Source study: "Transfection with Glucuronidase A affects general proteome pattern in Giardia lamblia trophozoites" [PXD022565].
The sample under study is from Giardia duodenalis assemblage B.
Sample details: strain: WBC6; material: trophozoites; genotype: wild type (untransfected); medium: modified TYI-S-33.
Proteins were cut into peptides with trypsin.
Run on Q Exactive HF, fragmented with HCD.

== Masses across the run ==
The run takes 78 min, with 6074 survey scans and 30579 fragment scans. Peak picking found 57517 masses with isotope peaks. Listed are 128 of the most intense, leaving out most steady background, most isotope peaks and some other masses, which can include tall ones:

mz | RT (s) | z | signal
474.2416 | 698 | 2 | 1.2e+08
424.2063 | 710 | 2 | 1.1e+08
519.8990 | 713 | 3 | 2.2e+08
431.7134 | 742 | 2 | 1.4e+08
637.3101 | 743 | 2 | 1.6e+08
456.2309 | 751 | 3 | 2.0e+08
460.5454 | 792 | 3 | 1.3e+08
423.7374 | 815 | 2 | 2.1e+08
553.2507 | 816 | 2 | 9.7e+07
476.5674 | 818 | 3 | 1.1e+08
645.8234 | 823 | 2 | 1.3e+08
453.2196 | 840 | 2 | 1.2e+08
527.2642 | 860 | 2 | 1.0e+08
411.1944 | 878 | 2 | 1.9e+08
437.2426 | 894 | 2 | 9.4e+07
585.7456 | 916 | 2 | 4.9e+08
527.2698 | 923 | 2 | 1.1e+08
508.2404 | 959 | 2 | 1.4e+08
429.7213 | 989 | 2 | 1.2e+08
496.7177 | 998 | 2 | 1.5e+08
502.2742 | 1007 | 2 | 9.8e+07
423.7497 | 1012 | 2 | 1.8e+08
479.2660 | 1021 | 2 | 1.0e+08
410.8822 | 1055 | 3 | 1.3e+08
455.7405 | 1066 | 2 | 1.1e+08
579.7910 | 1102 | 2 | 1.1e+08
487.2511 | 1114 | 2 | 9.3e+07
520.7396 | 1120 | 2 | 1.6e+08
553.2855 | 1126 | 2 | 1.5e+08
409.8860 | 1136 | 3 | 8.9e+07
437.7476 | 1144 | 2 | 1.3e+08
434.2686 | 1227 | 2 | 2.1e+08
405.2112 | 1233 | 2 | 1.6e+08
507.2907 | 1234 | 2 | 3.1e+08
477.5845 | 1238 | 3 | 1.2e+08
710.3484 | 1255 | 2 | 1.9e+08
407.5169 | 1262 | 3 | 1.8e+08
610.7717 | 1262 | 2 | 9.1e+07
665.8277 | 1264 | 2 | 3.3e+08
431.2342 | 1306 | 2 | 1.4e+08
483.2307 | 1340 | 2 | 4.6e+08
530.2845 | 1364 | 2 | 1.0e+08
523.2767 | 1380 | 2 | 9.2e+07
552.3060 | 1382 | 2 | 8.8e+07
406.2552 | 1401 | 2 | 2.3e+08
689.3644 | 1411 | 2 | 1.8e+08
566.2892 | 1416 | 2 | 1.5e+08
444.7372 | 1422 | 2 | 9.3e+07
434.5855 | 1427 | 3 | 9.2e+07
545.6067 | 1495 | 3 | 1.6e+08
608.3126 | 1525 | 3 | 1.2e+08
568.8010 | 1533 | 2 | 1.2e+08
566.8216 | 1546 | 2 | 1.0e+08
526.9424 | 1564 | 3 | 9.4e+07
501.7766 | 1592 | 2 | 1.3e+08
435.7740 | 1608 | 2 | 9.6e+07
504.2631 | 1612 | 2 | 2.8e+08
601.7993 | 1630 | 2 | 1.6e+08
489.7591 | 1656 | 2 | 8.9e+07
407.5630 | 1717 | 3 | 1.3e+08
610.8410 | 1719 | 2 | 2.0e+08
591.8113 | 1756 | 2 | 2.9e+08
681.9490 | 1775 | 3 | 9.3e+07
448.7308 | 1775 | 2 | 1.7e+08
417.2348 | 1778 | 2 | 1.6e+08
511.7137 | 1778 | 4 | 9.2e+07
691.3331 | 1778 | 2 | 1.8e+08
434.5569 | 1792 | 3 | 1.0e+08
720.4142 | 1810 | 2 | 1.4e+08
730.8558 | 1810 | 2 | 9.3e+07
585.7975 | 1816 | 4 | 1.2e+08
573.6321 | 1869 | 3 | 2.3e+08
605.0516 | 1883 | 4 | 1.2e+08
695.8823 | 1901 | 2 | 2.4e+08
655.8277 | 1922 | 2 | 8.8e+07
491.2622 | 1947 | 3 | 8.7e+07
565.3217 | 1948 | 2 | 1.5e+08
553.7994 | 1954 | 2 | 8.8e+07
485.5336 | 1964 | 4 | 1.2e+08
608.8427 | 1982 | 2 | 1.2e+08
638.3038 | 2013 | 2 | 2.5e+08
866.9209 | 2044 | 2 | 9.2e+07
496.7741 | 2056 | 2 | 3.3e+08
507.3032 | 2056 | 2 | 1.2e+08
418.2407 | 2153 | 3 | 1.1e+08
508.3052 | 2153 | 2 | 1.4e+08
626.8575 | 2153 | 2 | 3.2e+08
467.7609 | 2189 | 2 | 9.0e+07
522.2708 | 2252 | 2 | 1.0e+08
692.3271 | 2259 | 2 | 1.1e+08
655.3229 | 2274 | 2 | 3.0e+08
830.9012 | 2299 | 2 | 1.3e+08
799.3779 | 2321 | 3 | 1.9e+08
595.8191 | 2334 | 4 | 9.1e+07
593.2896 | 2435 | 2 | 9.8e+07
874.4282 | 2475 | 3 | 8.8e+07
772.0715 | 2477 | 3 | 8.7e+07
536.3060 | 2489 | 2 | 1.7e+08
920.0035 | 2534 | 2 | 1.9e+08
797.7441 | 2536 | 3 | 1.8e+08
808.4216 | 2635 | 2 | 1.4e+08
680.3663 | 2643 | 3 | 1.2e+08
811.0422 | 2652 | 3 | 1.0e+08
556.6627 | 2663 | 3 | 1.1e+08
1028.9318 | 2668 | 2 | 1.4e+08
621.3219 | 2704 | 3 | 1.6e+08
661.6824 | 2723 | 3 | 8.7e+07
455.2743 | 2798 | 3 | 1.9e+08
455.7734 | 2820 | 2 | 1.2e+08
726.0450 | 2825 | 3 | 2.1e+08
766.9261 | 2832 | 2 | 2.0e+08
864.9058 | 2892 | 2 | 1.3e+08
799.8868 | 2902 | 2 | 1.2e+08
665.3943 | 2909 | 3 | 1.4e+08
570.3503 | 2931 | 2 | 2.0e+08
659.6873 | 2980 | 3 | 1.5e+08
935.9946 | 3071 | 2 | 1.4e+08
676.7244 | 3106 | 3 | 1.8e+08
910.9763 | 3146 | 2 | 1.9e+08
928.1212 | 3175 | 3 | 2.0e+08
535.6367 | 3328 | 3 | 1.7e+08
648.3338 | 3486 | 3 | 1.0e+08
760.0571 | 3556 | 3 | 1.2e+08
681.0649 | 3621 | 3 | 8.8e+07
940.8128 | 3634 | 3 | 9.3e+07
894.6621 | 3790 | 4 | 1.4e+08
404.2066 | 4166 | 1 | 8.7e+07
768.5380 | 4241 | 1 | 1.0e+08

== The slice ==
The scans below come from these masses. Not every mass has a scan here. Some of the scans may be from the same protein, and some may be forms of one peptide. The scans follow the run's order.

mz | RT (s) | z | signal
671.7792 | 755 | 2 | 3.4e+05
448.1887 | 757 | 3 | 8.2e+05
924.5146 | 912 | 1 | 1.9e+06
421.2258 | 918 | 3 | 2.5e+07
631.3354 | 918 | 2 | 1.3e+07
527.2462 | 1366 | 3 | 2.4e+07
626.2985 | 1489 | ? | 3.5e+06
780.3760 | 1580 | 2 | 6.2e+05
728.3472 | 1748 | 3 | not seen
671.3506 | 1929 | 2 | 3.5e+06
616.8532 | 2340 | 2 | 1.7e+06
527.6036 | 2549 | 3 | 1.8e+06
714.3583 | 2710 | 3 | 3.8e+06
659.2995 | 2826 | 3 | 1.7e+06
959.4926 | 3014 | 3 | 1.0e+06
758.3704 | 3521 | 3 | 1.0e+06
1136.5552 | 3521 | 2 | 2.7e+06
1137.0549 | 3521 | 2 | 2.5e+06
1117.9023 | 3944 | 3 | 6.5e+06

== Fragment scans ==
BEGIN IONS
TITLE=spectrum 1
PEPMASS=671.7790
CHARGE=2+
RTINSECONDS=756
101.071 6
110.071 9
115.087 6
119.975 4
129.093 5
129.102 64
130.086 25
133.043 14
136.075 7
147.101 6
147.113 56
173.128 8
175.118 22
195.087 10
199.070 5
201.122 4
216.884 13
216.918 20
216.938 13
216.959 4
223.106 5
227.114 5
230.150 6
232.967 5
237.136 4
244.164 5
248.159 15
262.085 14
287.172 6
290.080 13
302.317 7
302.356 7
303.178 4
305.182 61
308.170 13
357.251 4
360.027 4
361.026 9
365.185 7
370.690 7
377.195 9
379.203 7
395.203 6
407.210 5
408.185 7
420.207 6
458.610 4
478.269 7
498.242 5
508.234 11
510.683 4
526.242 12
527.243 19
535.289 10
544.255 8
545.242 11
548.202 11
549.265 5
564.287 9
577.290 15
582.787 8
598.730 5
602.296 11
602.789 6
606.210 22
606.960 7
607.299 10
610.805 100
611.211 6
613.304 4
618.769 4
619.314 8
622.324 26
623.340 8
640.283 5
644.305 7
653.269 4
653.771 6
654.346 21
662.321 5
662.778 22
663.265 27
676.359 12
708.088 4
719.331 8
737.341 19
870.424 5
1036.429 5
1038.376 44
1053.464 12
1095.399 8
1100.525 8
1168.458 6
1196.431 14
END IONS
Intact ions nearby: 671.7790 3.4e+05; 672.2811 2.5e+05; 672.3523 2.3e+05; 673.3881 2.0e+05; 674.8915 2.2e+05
Match: C(cam)EC(cam)RPGYDGTK - 0.99
Labelled peaks:
mz,ion
147.113,y(1)
248.159,y(2)
305.182,y(3)
420.207,y(4)
640.283,y(6)
737.341,y(7)
1053.464,y(9)
527.243,y(9) 2+
290.080,b(2)
606.210,b(4)
1038.376,b(8)
1095.399,b(9)
548.202,b(9) 2+
1196.431,b(10)
598.730,b(10) 2+
129.102,y(1)-H2O
130.086,y(1)-NH3
230.150,y(2)-H2O
287.172,y(3)-H2O
719.331,y(7)-H2O
510.683,b(8)-H2O 2+
133.043,a(1)
262.085,a(2)
662.778,parent-H2O 2+
663.265,parent-NH3 2+
136.075,immonium Y

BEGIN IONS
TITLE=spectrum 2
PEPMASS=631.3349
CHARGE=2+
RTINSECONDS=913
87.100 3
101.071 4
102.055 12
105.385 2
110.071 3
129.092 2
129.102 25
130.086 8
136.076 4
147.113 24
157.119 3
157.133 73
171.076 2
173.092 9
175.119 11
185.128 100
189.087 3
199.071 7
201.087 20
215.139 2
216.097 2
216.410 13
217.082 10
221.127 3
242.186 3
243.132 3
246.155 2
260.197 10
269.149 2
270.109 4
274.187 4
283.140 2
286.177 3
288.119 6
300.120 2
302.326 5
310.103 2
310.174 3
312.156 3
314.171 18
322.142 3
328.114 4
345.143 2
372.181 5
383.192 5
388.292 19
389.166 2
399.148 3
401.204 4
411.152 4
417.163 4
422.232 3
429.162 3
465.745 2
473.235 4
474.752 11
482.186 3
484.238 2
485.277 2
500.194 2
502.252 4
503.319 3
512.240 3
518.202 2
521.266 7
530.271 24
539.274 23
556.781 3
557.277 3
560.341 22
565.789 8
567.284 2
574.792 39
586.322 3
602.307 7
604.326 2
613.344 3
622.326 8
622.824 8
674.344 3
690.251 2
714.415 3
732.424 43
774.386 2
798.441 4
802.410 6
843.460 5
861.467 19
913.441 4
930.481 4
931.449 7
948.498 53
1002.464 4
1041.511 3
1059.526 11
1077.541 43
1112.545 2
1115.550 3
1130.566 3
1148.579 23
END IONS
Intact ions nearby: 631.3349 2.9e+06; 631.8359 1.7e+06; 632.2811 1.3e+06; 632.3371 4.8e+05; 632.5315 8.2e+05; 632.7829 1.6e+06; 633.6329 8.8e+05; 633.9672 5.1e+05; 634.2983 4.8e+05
Match: IAESETAGDKLK - 0.99
Labelled peaks:
mz,ion
147.113,y(1)
260.197,y(2)
388.292,y(3)
503.319,y(4)
560.341,y(5)
732.424,y(7)
861.467,y(8)
948.498,y(9)
474.752,y(9) 2+
1077.541,y(10)
539.274,y(10) 2+
1148.579,y(11)
574.792,y(11) 2+
185.128,b(2)
314.171,b(3)
401.204,b(4)
1002.464,b(10)
1115.550,b(11)
129.102,y(1)-H2O
130.086,y(1)-NH3
242.186,y(2)-H2O
714.415,y(7)-H2O
843.460,y(8)-H2O
422.232,y(8)-H2O 2+
930.481,y(9)-H2O
465.745,y(9)-H2O 2+
1059.526,y(10)-H2O
530.271,y(10)-H2O 2+
1130.566,y(11)-H2O
565.789,y(11)-H2O 2+
383.192,b(4)-H2O
157.133,a(2)
286.177,a(3)
622.326,parent-H2O 2+
622.824,parent-NH3 2+
173.092,internal-TA
189.087,internal-ES-CO
199.071,internal-ES-H2O
201.087,internal-AE
217.082,internal-ES
270.109,internal-AES-H2O
288.119,internal-AES
345.143,internal-TAGD
389.166,internal-SETA
417.163,internal-AESE
102.055,immonium E

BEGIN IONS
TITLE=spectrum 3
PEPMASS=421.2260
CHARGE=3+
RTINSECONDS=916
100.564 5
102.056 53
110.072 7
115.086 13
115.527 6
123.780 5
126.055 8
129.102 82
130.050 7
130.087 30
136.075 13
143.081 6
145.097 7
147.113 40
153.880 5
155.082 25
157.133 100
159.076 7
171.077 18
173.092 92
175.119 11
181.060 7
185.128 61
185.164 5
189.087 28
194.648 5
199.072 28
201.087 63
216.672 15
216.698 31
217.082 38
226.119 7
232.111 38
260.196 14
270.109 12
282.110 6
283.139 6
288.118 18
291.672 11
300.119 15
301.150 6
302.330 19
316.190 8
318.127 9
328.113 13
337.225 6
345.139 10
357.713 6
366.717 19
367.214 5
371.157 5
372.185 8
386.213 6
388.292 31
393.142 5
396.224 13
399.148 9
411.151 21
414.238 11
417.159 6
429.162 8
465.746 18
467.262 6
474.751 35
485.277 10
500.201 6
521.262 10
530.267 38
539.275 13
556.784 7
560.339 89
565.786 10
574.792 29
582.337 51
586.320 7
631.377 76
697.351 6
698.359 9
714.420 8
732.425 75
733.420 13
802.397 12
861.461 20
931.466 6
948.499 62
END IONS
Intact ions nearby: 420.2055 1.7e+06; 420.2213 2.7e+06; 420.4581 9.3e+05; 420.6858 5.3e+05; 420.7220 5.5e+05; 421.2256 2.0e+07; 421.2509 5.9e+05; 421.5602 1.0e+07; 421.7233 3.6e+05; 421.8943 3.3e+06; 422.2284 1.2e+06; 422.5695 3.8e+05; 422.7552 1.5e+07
The same neutral mass as scan 2, at another charge and at about the same time. The peaks in common include that scan's y(3), y(5), y(7), y(8), y(9), y(9) 2+, y(10) 2+ and y(11) 2+.
Match: IAESETAGDKLK - 0.99
Labelled peaks:
mz,ion
147.113,y(1)
260.196,y(2)
388.292,y(3)
194.648,y(3) 2+
560.339,y(5)
631.377,y(6)
316.190,y(6) 2+
732.425,y(7)
366.717,y(7) 2+
861.461,y(8)
948.499,y(9)
474.751,y(9) 2+
539.275,y(10) 2+
574.792,y(11) 2+
185.128,b(2)
129.102,y(1)-H2O
130.087,y(1)-NH3
714.420,y(7)-H2O
357.713,y(7)-H2O 2+
931.466,y(9)-NH3
465.746,y(9)-H2O 2+
530.267,y(10)-H2O 2+
565.786,y(11)-H2O 2+
157.133,a(2)
145.097,internal-TA-CO
155.082,internal-TA-H2O
173.092,internal-TA
189.087,internal-ES-CO
199.072,internal-ES-H2O
201.087,internal-AE
217.082,internal-ES
270.109,internal-AES-H2O
288.118,internal-AES
300.119,internal-SET-H2O
301.150,internal-GDK
318.127,internal-SET
345.139,internal-TAGD
372.185,internal-AGDK
417.159,internal-AESE
102.056,immonium E

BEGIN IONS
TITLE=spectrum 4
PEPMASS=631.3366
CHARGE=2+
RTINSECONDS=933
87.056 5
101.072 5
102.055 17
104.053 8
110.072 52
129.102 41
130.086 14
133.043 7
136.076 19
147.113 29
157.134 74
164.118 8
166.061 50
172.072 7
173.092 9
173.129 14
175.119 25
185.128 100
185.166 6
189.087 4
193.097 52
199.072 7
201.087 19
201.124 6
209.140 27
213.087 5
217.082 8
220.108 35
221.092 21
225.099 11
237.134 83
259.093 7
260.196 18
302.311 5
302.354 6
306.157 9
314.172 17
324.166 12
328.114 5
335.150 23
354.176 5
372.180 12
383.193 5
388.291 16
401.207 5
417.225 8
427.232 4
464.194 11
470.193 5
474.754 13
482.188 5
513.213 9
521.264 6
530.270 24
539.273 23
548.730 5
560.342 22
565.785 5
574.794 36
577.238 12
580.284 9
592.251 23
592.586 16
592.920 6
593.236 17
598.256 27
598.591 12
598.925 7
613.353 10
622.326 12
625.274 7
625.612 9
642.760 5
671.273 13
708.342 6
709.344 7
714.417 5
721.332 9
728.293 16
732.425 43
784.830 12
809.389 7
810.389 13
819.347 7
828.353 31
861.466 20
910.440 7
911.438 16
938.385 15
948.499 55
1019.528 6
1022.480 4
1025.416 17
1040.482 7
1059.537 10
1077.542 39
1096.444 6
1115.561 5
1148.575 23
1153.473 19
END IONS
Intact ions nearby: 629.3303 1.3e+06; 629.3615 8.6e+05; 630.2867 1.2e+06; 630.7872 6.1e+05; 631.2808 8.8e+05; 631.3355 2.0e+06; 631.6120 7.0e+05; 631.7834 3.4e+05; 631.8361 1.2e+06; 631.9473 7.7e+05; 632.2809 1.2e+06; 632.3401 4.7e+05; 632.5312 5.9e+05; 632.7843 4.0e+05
The same neutral mass as scan 3, at another charge and at about the same time. The peaks in common include scan 3's y(3), y(5), y(7), y(8), y(9), y(9) 2+, y(10) 2+ and y(11) 2+.
Match: IAESETAGDKLK - 0.99
Labelled peaks:
mz,ion
147.113,y(1)
260.196,y(2)
388.291,y(3)
560.342,y(5)
732.425,y(7)
861.466,y(8)
948.499,y(9)
474.754,y(9) 2+
1077.542,y(10)
539.273,y(10) 2+
1148.575,y(11)
574.794,y(11) 2+
185.128,b(2)
314.172,b(3)
401.207,b(4)
1115.561,b(11)
129.102,y(1)-H2O
130.086,y(1)-NH3
714.417,y(7)-H2O
1059.537,y(10)-H2O
530.270,y(10)-H2O 2+
565.785,y(11)-H2O 2+
383.193,b(4)-H2O
157.134,a(2)
622.326,parent-H2O 2+
102.055,immonium E

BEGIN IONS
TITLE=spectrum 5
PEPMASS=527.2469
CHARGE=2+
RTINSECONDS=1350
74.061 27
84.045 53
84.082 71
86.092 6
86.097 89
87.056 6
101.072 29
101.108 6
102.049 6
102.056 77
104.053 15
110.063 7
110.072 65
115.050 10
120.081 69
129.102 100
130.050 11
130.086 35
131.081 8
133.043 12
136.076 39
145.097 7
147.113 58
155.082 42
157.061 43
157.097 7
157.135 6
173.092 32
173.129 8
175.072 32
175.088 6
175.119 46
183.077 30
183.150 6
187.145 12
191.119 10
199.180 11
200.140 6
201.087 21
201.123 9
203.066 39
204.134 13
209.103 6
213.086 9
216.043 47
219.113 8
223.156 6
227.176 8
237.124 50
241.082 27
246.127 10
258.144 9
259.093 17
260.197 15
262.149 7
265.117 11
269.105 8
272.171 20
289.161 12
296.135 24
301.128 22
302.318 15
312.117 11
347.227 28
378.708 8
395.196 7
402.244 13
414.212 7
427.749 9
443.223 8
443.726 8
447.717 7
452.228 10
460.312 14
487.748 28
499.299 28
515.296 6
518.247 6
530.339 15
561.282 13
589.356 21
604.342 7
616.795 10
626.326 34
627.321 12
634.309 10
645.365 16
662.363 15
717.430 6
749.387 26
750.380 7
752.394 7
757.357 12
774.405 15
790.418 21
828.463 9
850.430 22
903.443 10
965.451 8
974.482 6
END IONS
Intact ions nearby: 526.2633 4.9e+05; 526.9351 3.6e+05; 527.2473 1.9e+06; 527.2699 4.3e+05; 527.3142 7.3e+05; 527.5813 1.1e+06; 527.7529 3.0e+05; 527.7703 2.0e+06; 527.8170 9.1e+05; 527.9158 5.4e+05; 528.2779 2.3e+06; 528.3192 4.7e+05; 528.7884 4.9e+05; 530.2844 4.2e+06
Match: SDTC(cam)ELSLK with an M+1 precursor - 0.90
Labelled peaks:
mz,ion
147.113,y(1)
260.197,y(2)
347.227,y(3)
460.312,y(4)
589.356,y(5)
749.387,y(6)
850.430,y(7)
965.451,y(8)
203.066,b(2)
129.102,y(1)-H2O
130.086,y(1)-NH3
175.072,a(2)
74.061,immonium T
84.045,immonium E-H2O
84.082,immonium K-NH3
86.097,immonium L/I
101.108,immonium K
102.056,immonium E
133.043,immonium C(cam)

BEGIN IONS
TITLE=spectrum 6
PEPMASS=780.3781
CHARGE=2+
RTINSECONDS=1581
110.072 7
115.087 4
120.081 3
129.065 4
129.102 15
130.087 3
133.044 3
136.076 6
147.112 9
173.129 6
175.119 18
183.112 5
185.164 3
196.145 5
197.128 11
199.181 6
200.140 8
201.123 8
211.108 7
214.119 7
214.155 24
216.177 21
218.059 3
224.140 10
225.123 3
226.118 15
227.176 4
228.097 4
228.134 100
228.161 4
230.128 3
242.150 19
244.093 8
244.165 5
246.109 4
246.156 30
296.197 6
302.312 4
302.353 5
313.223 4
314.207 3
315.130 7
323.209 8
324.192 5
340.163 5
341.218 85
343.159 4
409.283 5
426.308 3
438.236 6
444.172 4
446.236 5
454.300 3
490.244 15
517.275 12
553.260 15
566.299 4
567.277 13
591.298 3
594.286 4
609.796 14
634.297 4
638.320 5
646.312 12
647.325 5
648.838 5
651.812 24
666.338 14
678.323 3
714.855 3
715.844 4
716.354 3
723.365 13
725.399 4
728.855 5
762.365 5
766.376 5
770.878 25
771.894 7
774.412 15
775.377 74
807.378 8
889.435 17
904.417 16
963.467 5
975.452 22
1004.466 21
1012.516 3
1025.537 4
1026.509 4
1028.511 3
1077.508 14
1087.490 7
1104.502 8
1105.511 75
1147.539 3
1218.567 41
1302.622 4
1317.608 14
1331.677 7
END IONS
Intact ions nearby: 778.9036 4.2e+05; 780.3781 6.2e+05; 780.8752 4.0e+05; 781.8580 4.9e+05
Match: QLVNEAEPSTPMSR with an M+1 precursor - 0.99
Labelled peaks:
mz,ion
175.119,y(1)
490.244,y(4)
591.298,y(5)
678.323,y(6)
775.377,y(7)
904.417,y(8)
975.452,y(9)
1104.502,y(10)
1317.608,y(12)
715.844,y(13) 2+
242.150,b(2)
341.218,b(3)
224.140,b(2)-H2O
225.123,b(2)-NH3
323.209,b(3)-H2O
324.192,b(3)-NH3
438.236,b(4)-NH3
567.277,b(5)-NH3
638.320,b(6)-NH3
766.376,b(7)-H2O
214.155,a(2)
313.223,a(3)
770.878,parent-H2O 2+
315.130,internal-NEA
343.159,internal-VNE
444.172,internal-NEAE
1105.511,y(10) isotope

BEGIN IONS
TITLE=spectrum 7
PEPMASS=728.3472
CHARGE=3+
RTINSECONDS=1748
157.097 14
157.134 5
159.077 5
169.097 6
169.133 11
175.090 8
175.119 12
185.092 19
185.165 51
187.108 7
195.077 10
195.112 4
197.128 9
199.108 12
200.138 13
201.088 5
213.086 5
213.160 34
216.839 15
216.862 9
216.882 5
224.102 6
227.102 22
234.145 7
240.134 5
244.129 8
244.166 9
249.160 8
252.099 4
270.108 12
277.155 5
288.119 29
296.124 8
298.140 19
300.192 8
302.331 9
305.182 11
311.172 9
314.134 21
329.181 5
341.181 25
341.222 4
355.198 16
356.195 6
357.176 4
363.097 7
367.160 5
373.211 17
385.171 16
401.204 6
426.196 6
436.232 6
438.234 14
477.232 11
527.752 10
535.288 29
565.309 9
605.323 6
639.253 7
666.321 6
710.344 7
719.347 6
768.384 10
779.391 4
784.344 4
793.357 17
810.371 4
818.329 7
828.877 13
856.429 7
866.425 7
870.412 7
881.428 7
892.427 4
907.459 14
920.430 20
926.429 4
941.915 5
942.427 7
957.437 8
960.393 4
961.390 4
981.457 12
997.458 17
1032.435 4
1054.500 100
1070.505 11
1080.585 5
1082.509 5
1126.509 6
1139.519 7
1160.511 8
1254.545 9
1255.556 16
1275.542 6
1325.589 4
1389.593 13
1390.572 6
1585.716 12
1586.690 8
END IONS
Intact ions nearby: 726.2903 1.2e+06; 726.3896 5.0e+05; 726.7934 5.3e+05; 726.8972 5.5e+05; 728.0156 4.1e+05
Match: no confident match

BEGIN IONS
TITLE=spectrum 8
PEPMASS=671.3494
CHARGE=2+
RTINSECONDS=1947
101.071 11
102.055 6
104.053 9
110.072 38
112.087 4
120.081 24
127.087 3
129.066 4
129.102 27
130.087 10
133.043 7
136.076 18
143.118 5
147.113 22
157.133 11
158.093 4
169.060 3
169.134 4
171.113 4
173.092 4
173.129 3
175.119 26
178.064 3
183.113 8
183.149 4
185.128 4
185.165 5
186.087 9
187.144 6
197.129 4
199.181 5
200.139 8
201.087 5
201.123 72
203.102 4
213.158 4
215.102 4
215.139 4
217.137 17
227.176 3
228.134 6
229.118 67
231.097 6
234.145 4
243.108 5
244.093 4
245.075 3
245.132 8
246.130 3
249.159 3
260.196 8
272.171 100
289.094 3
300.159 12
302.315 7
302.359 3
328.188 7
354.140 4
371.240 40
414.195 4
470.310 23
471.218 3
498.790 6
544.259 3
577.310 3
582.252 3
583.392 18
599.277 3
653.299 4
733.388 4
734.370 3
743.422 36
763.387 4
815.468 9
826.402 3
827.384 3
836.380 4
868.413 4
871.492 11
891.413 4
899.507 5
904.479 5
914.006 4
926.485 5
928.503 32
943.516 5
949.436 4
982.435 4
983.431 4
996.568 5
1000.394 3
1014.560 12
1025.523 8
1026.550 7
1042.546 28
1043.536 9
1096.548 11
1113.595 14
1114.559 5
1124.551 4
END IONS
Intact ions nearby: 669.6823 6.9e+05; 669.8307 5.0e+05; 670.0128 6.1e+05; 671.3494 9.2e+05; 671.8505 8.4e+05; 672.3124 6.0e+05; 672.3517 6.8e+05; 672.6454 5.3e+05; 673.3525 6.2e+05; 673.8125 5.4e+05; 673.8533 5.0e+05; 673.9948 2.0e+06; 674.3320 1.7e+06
Match: DLANGQC(cam)IVVPR - 0.99
Labelled peaks:
mz,ion
175.119,y(1)
272.171,y(2)
371.240,y(3)
470.310,y(4)
583.392,y(5)
743.422,y(6)
928.503,y(8)
1042.546,y(9)
229.118,b(2)
300.159,b(3)
414.195,b(4)
471.218,b(5)
599.277,b(6)
158.093,y(1)-NH3
1025.523,y(9)-NH3
1096.548,y(10)-NH3
582.252,b(6)-NH3
201.123,a(2)
157.133,internal-LA-CO
169.134,internal-VP-CO
185.128,internal-LA
185.165,internal-IV-CO
186.087,internal-AN
197.129,internal-VP
213.158,internal-IV
243.108,internal-ANG
289.094,internal-QC(cam)
101.071,immonium Q
112.087,immonium R-NH3
133.043,immonium C(cam)

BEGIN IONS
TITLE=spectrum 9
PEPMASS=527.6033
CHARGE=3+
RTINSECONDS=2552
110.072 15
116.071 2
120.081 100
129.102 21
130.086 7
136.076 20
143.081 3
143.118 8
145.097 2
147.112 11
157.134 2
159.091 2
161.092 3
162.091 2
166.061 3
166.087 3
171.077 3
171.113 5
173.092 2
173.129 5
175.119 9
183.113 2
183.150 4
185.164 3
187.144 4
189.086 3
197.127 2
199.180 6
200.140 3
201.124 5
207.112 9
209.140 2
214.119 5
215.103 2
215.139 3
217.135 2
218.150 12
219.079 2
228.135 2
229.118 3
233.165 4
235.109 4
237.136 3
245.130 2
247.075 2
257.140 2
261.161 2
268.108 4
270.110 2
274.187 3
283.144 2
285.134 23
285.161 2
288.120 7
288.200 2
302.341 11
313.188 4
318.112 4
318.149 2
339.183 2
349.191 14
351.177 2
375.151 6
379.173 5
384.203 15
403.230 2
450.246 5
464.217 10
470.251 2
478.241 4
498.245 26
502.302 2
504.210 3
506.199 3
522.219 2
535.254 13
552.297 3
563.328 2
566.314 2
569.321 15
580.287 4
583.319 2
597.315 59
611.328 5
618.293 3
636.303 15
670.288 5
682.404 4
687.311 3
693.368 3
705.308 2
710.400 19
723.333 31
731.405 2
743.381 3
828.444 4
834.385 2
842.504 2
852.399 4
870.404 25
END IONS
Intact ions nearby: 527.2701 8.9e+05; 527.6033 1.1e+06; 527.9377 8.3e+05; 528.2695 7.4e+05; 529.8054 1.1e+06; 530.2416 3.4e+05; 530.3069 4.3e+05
Match: FHVNVLFSTADMAK with an M+1 precursor - 0.99
Labelled peaks:
mz,ion
147.112,y(1)
218.150,y(2)
349.191,y(3)
464.217,y(4)
535.254,y(5)
636.303,y(6)
723.333,y(7)
870.404,y(8)
285.134,b(2)
384.203,b(3)
498.245,b(4)
597.315,b(5)
710.400,b(6)
129.102,y(1)-H2O
130.086,y(1)-NH3
200.140,y(2)-H2O
201.124,y(2)-NH3
618.293,y(6)-H2O
852.399,y(8)-H2O
580.287,b(5)-NH3
693.368,b(6)-NH3
257.140,a(2)
470.251,a(4)
569.321,a(5)
682.404,a(6)
145.097,internal-TA-CO
161.092,internal-ST-CO
171.077,internal-ST-H2O
173.092,internal-TA
189.086,internal-ST
207.112,internal-FS-CO
209.140,internal-HV-CO
214.119,internal-VN
219.079,internal-DM-CO
233.165,internal-LF-CO
235.109,internal-FS
237.136,internal-HV
247.075,internal-DM
261.161,internal-LF
270.110,internal-TAD-H2O
288.120,internal-TAD
313.188,internal-VNV
318.112,internal-ADM
351.177,internal-HVN
375.151,internal-STAD
450.246,internal-HVNV
110.072,immonium H
120.081,immonium F

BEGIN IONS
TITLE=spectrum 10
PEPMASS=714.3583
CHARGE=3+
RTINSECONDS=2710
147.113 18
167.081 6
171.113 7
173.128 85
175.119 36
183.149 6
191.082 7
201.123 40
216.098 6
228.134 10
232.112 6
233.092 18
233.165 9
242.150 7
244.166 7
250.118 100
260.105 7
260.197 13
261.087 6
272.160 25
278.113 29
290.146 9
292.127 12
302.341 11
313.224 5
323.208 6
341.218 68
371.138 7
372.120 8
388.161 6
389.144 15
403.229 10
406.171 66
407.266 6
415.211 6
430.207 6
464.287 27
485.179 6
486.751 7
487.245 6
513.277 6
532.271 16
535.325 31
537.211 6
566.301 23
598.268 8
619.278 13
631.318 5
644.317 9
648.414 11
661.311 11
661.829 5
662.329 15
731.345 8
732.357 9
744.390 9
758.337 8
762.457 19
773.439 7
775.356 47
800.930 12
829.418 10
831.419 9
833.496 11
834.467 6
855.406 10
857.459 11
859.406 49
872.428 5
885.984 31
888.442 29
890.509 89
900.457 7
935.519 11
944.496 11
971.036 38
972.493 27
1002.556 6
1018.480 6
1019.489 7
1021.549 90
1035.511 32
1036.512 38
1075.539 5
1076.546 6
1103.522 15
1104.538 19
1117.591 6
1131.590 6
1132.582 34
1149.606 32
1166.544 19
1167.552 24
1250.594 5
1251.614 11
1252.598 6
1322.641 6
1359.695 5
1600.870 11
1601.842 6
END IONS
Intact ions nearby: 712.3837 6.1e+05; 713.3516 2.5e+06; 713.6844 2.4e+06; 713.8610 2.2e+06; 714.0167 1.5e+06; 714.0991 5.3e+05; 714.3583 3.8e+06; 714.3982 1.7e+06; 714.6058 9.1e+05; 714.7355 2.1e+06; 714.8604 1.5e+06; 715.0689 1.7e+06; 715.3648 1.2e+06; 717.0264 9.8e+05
Match: IRENMSQIMFLNEELDR with an M+3 precursor - 0.90
Labelled peaks:
mz,ion
175.119,y(1)
290.146,y(2)
403.229,y(3)
532.271,y(4)
661.311,y(5)
775.356,y(6)
888.442,y(7)
1035.511,y(8)
1166.544,y(9)
513.277,b(4)
644.317,b(5)
731.345,b(6)
859.406,b(7)
430.207,b(7) 2+
972.493,b(8)
486.751,b(8) 2+
1103.522,b(9)
1250.594,b(10)
758.337,y(6)-NH3
1018.480,y(8)-NH3
631.318,y(10)-H2O 2+
944.496,a(8)
1075.539,a(9)
1019.489,y(8)-NH3 isotope
1036.512,y(8) isotope
1076.546,a(9) isotope
1167.552,y(9) isotope

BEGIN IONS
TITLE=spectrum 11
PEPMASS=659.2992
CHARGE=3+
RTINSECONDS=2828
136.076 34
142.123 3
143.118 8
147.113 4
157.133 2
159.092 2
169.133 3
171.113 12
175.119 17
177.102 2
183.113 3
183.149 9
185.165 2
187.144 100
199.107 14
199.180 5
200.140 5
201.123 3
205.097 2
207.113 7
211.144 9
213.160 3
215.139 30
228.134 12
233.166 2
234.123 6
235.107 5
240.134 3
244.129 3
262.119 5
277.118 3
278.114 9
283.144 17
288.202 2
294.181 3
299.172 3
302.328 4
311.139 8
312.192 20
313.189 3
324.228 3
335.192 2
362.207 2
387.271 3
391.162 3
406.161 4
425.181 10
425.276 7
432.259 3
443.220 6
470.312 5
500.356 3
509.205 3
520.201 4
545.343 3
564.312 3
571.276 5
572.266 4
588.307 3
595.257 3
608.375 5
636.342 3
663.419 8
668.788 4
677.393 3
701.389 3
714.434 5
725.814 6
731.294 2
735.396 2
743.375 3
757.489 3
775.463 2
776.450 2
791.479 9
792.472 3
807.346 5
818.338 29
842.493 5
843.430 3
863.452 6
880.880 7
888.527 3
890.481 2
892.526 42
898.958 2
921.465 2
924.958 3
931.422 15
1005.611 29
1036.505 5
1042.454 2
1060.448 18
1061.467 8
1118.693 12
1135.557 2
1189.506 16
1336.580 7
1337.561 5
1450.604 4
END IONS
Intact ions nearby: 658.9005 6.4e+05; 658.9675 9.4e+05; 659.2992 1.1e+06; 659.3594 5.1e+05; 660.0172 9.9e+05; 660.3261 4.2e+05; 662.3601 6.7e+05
Match: TLFYNFEEIC(cam)SQMHR with an M+1 precursor - 0.99
Labelled peaks:
mz,ion
175.119,y(1)
443.220,y(3)
571.276,y(4)
818.338,y(6)
931.422,y(7)
1189.506,y(9)
595.257,y(9) 2+
1336.580,y(10)
668.788,y(10) 2+
725.814,y(11) 2+
807.346,y(12) 2+
880.880,y(13) 2+
215.139,b(2)
362.207,b(3)
1042.454,y(8)-H2O
187.144,a(2)
234.123,internal-NF-CO
262.119,internal-NF
277.118,internal-FE
278.114,internal-YN
283.144,internal-FY-CO
311.139,internal-FY
391.162,internal-NFE
406.161,internal-FEE
425.181,internal-FYN
520.201,internal-NFEE
136.076,immonium Y

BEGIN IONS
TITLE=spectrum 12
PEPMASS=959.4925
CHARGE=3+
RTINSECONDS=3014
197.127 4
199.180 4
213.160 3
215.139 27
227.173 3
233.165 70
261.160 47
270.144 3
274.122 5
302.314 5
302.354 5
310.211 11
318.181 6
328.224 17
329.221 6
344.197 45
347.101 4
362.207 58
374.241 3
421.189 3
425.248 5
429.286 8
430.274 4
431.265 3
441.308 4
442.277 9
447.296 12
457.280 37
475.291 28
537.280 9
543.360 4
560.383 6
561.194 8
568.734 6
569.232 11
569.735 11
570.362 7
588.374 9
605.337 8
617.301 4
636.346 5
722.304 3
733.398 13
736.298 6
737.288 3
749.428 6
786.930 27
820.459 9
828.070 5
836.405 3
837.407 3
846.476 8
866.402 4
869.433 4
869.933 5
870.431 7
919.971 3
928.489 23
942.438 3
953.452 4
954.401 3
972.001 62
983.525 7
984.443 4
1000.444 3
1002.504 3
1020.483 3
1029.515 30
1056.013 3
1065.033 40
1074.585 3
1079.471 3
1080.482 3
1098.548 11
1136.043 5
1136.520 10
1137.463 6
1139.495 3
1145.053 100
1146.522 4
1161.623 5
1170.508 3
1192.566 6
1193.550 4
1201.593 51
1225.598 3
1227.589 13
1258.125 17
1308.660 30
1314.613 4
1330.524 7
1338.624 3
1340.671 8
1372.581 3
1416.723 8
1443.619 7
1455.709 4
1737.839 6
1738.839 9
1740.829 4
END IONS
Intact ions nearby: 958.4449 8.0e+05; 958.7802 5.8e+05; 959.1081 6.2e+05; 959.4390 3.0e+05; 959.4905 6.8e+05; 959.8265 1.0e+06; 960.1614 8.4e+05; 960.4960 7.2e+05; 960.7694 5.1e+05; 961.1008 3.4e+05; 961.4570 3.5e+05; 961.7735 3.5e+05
Match: FITLLC(cam)ADSPADRPSASDLIQYPAVR - 0.99
Labelled peaks:
mz,ion
442.277,y(4)
605.337,y(5)
733.398,y(6)
846.476,y(7)
1074.585,y(9)
1161.623,y(10)
786.930,y(14) 2+
928.489,y(17) 2+
972.001,y(18) 2+
1029.515,y(19) 2+
1065.033,y(20) 2+
1145.053,y(21) 2+
1201.593,y(22) 2+
1258.125,y(23) 2+
1308.660,y(24) 2+
261.160,b(2)
362.207,b(3)
475.291,b(4)
588.374,b(5)
425.248,y(4)-NH3
919.971,y(17)-NH3 2+
1136.043,y(21)-H2O 2+
344.197,b(3)-H2O
457.280,b(4)-H2O
570.362,b(5)-H2O
233.165,a(2)
447.296,a(4)
560.383,a(5)
197.127,internal-IT-H2O
199.180,internal-LL-CO
215.139,internal-IT
227.173,internal-LL
274.122,internal-LC(cam)
310.211,internal-ITL-H2O
328.224,internal-ITL
347.101,internal-C(cam)AD
441.308,internal-ITLL
537.280,internal-PADRP

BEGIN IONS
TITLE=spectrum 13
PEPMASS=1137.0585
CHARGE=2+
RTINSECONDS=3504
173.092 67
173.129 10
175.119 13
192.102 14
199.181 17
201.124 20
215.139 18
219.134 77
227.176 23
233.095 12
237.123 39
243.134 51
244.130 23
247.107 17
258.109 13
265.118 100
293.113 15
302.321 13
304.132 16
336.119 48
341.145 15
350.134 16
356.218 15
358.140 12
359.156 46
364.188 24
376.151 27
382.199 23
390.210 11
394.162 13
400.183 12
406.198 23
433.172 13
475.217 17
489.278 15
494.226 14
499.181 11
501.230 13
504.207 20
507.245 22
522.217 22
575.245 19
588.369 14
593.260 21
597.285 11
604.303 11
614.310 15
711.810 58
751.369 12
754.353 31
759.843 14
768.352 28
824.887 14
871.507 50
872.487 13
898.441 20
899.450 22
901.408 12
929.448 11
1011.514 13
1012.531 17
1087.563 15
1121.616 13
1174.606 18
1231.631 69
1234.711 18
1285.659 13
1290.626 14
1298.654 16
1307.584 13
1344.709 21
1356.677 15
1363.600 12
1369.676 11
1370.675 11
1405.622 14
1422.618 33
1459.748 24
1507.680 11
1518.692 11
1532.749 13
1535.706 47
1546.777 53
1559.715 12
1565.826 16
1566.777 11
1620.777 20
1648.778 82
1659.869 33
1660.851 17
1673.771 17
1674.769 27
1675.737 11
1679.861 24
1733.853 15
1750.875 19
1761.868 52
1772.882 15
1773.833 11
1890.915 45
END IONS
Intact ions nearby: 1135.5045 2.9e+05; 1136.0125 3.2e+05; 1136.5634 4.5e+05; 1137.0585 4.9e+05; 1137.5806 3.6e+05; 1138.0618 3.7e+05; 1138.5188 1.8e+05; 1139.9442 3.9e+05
Match: TAADYANSEDLRDIILEYTV with an M+1 precursor - 0.99
Labelled peaks:
mz,ion
219.134,y(2)
382.199,y(3)
1121.616,y(9)
1234.711,y(10)
1565.826,y(13)
1679.861,y(14)
1750.875,y(15)
173.092,b(2)
244.130,b(3)
359.156,b(4)
522.217,b(5)
593.260,b(6)
1307.584,b(12)
1422.618,b(13)
711.810,b(13) 2+
1535.706,b(14)
768.352,b(14) 2+
1648.778,b(15)
824.887,b(15) 2+
1761.868,b(16)
1890.915,b(17)
201.124,y(2)-H2O
364.188,y(3)-H2O
1733.853,y(15)-NH3
341.145,b(4)-H2O
504.207,b(5)-H2O
575.245,b(6)-H2O
1518.692,b(14)-NH3
759.843,b(14)-NH3 2+
494.226,a(5)
258.109,internal-AAD
350.134,internal-ADY
356.218,internal-ILE
376.151,internal-EYT-H2O
394.162,internal-EYT
406.198,internal-LEY
507.245,internal-LEYT

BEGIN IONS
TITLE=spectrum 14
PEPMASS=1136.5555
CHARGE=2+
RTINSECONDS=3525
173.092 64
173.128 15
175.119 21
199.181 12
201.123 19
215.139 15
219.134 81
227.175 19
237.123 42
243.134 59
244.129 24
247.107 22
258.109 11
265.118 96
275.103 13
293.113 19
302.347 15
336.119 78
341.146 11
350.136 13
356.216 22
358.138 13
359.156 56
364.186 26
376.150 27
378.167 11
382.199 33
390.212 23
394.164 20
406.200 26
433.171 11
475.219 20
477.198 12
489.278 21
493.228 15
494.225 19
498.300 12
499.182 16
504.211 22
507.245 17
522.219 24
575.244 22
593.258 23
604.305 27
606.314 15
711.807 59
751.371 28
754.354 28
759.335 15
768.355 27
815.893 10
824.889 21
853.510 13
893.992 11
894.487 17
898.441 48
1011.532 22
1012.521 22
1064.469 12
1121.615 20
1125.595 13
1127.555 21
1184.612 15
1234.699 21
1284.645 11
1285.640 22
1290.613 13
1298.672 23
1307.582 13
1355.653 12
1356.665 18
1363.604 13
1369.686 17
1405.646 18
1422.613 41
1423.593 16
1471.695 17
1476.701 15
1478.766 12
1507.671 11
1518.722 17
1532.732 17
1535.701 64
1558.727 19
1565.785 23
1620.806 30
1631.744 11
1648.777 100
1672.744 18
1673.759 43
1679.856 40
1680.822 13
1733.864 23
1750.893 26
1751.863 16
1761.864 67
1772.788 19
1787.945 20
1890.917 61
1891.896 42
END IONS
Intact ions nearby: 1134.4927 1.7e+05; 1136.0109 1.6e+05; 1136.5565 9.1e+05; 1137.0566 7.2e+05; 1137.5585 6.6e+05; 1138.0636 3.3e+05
Match: TAADYANSEDLRDIILEYTV - 0.99
Labelled peaks:
mz,ion
219.134,y(2)
382.199,y(3)
1121.615,y(9)
1234.699,y(10)
1478.766,y(12)
1565.785,y(13)
1679.856,y(14)
1750.893,y(15)
173.092,b(2)
244.129,b(3)
359.156,b(4)
522.219,b(5)
593.258,b(6)
1307.582,b(12)
1422.613,b(13)
711.807,b(13) 2+
1535.701,b(14)
768.355,b(14) 2+
1648.777,b(15)
824.889,b(15) 2+
1761.864,b(16)
1890.917,b(17)
201.123,y(2)-H2O
364.186,y(3)-H2O
493.228,y(4)-H2O
606.314,y(5)-H2O
1733.864,y(15)-NH3
341.146,b(4)-H2O
504.211,b(5)-H2O
575.244,b(6)-H2O
759.335,b(14)-H2O 2+
1631.744,b(15)-NH3
815.893,b(15)-H2O 2+
494.225,a(5)
1127.555,parent-H2O 2+
199.181,internal-II-CO
215.139,internal-LE-CO
227.175,internal-II
237.123,internal-YT-CO
243.134,internal-LE
247.107,internal-YT-H2O
258.109,internal-AAD
265.118,internal-YT
275.103,internal-EY-H2O
293.113,internal-EY
350.136,internal-ADY
356.216,internal-ILE
406.200,internal-LEY
498.300,internal-LRDI
507.245,internal-LEYT

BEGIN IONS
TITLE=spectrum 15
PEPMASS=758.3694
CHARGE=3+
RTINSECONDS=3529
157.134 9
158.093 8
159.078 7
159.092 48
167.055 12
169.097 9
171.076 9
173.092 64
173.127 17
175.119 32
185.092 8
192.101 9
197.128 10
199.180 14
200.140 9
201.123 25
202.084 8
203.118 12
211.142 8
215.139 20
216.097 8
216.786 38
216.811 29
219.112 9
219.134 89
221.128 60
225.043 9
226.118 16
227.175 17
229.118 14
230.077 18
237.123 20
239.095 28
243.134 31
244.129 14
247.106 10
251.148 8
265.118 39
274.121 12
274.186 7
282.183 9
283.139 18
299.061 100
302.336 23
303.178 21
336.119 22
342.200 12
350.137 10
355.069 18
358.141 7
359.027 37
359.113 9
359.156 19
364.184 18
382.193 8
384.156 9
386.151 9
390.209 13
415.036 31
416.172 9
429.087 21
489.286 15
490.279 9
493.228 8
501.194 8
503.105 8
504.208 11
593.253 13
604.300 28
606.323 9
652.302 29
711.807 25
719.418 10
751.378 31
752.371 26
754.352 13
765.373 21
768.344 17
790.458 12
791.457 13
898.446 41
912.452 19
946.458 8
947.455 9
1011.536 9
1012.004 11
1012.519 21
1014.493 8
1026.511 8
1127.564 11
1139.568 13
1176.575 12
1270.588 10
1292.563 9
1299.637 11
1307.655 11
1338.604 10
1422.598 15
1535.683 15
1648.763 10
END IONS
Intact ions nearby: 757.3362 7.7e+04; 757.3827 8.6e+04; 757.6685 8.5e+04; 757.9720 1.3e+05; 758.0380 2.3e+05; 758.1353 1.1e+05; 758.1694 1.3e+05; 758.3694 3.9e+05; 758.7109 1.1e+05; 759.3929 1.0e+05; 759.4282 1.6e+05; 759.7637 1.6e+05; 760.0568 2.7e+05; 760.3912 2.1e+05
Match: TAADYANSEDLRDIILEYTV with an M+1 precursor - 0.90
Labelled peaks:
mz,ion
219.134,y(2)
382.193,y(3)
173.092,b(2)
244.129,b(3)
359.156,b(4)
593.253,b(6)
1422.598,b(13)
711.807,b(13) 2+
1535.683,b(14)
768.344,b(14) 2+
1648.763,b(15)
201.123,y(2)-H2O
364.184,y(3)-H2O
493.228,y(4)-H2O
606.323,y(5)-H2O
226.118,b(3)-H2O
504.208,b(5)-H2O
752.371,parent-NH3 3+
342.200,internal-DII

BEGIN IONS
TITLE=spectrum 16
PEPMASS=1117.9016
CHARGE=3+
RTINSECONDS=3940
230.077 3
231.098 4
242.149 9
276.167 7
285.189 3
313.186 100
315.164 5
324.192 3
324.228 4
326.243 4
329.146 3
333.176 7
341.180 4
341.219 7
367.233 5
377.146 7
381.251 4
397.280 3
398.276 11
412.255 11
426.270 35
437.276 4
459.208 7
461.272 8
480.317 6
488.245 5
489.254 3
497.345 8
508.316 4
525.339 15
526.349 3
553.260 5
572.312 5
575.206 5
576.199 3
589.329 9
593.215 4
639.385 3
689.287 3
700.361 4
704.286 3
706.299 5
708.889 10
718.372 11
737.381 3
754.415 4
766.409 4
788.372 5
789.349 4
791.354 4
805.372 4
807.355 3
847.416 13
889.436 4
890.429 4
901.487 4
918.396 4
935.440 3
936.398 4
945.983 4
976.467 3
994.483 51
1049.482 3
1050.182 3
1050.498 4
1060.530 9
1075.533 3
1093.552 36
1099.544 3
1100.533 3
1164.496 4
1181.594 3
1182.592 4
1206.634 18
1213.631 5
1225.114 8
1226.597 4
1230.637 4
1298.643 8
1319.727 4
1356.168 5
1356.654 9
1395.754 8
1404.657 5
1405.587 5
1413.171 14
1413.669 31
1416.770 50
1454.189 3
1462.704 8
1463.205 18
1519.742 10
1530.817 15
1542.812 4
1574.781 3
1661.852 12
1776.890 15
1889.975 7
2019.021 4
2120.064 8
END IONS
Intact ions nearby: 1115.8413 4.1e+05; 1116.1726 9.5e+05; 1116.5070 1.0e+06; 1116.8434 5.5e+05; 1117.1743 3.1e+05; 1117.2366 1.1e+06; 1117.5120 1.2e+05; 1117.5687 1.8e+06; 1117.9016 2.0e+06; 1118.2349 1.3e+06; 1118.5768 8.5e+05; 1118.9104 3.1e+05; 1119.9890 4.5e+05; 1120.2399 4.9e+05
Match: LAQLVNDFSEITELDMNPLLVFEEQKEGK with an M+2 precursor - 0.99
Labelled peaks:
mz,ion
333.176,y(3)
461.272,y(4)
589.329,y(5)
718.372,y(6)
847.416,y(7)
994.483,y(8)
1093.552,y(9)
1206.634,y(10)
1319.727,y(11)
1416.770,y(12)
708.889,y(12) 2+
1530.817,y(13)
1661.852,y(14)
1776.890,y(15)
1889.975,y(16)
2019.021,y(17)
2120.064,y(18)
1060.530,y(18) 2+
1181.594,y(20) 2+
1225.114,y(21) 2+
1298.643,y(22) 2+
1356.168,y(23) 2+
1413.171,y(24) 2+
1462.704,y(25) 2+
313.186,b(3)
426.270,b(4)
525.339,b(5)
639.385,b(6)
754.415,b(7)
1230.637,b(11)
315.164,y(3)-H2O
700.361,y(6)-H2O
976.467,y(8)-H2O
1075.533,y(9)-H2O
1404.657,y(24)-NH3 2+
1454.189,y(25)-NH3 2+
1574.781,y(27)-NH3 2+
508.316,b(5)-NH3
737.381,b(7)-NH3
1099.544,b(10)-H2O
1100.533,b(10)-NH3
285.189,a(3)
398.276,a(4)
497.345,a(5)
230.077,internal-ND
231.098,internal-TE
242.149,internal-QL
324.228,internal-PLL
326.243,internal-LLV
329.146,internal-VND
341.219,internal-QLV
377.146,internal-NDF
412.255,internal-AQLV
459.208,internal-TELD
1413.669,y(24) 2+ isotope
1463.205,y(25) 2+ isotope

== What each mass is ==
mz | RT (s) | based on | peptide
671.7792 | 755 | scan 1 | C(cam)EC(cam)RPGYDGTK
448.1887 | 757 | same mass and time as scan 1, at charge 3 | C(cam)EC(cam)RPGYDGTK
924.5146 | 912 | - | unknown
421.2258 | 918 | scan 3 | IAESETAGDKLK
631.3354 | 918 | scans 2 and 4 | IAESETAGDKLK
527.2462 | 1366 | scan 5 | SDTC(cam)ELSLK with an M+1 precursor
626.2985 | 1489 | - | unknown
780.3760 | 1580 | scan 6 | QLVNEAEPSTPMSR with an M+1 precursor
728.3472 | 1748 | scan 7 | unknown
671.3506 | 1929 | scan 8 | DLANGQC(cam)IVVPR
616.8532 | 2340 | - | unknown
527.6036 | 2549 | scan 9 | FHVNVLFSTADMAK with an M+1 precursor
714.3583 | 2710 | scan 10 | IRENMSQIMFLNEELDR with an M+3 precursor
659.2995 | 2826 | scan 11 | TLFYNFEEIC(cam)SQMHR with an M+1 precursor
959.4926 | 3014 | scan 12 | FITLLC(cam)ADSPADRPSASDLIQYPAVR
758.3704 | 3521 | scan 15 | TAADYANSEDLRDIILEYTV with an M+1 precursor
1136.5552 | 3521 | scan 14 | TAADYANSEDLRDIILEYTV
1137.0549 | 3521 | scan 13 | TAADYANSEDLRDIILEYTV with an M+1 precursor
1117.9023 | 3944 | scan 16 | LAQLVNDFSEITELDMNPLLVFEEQKEGK with an M+2 precursor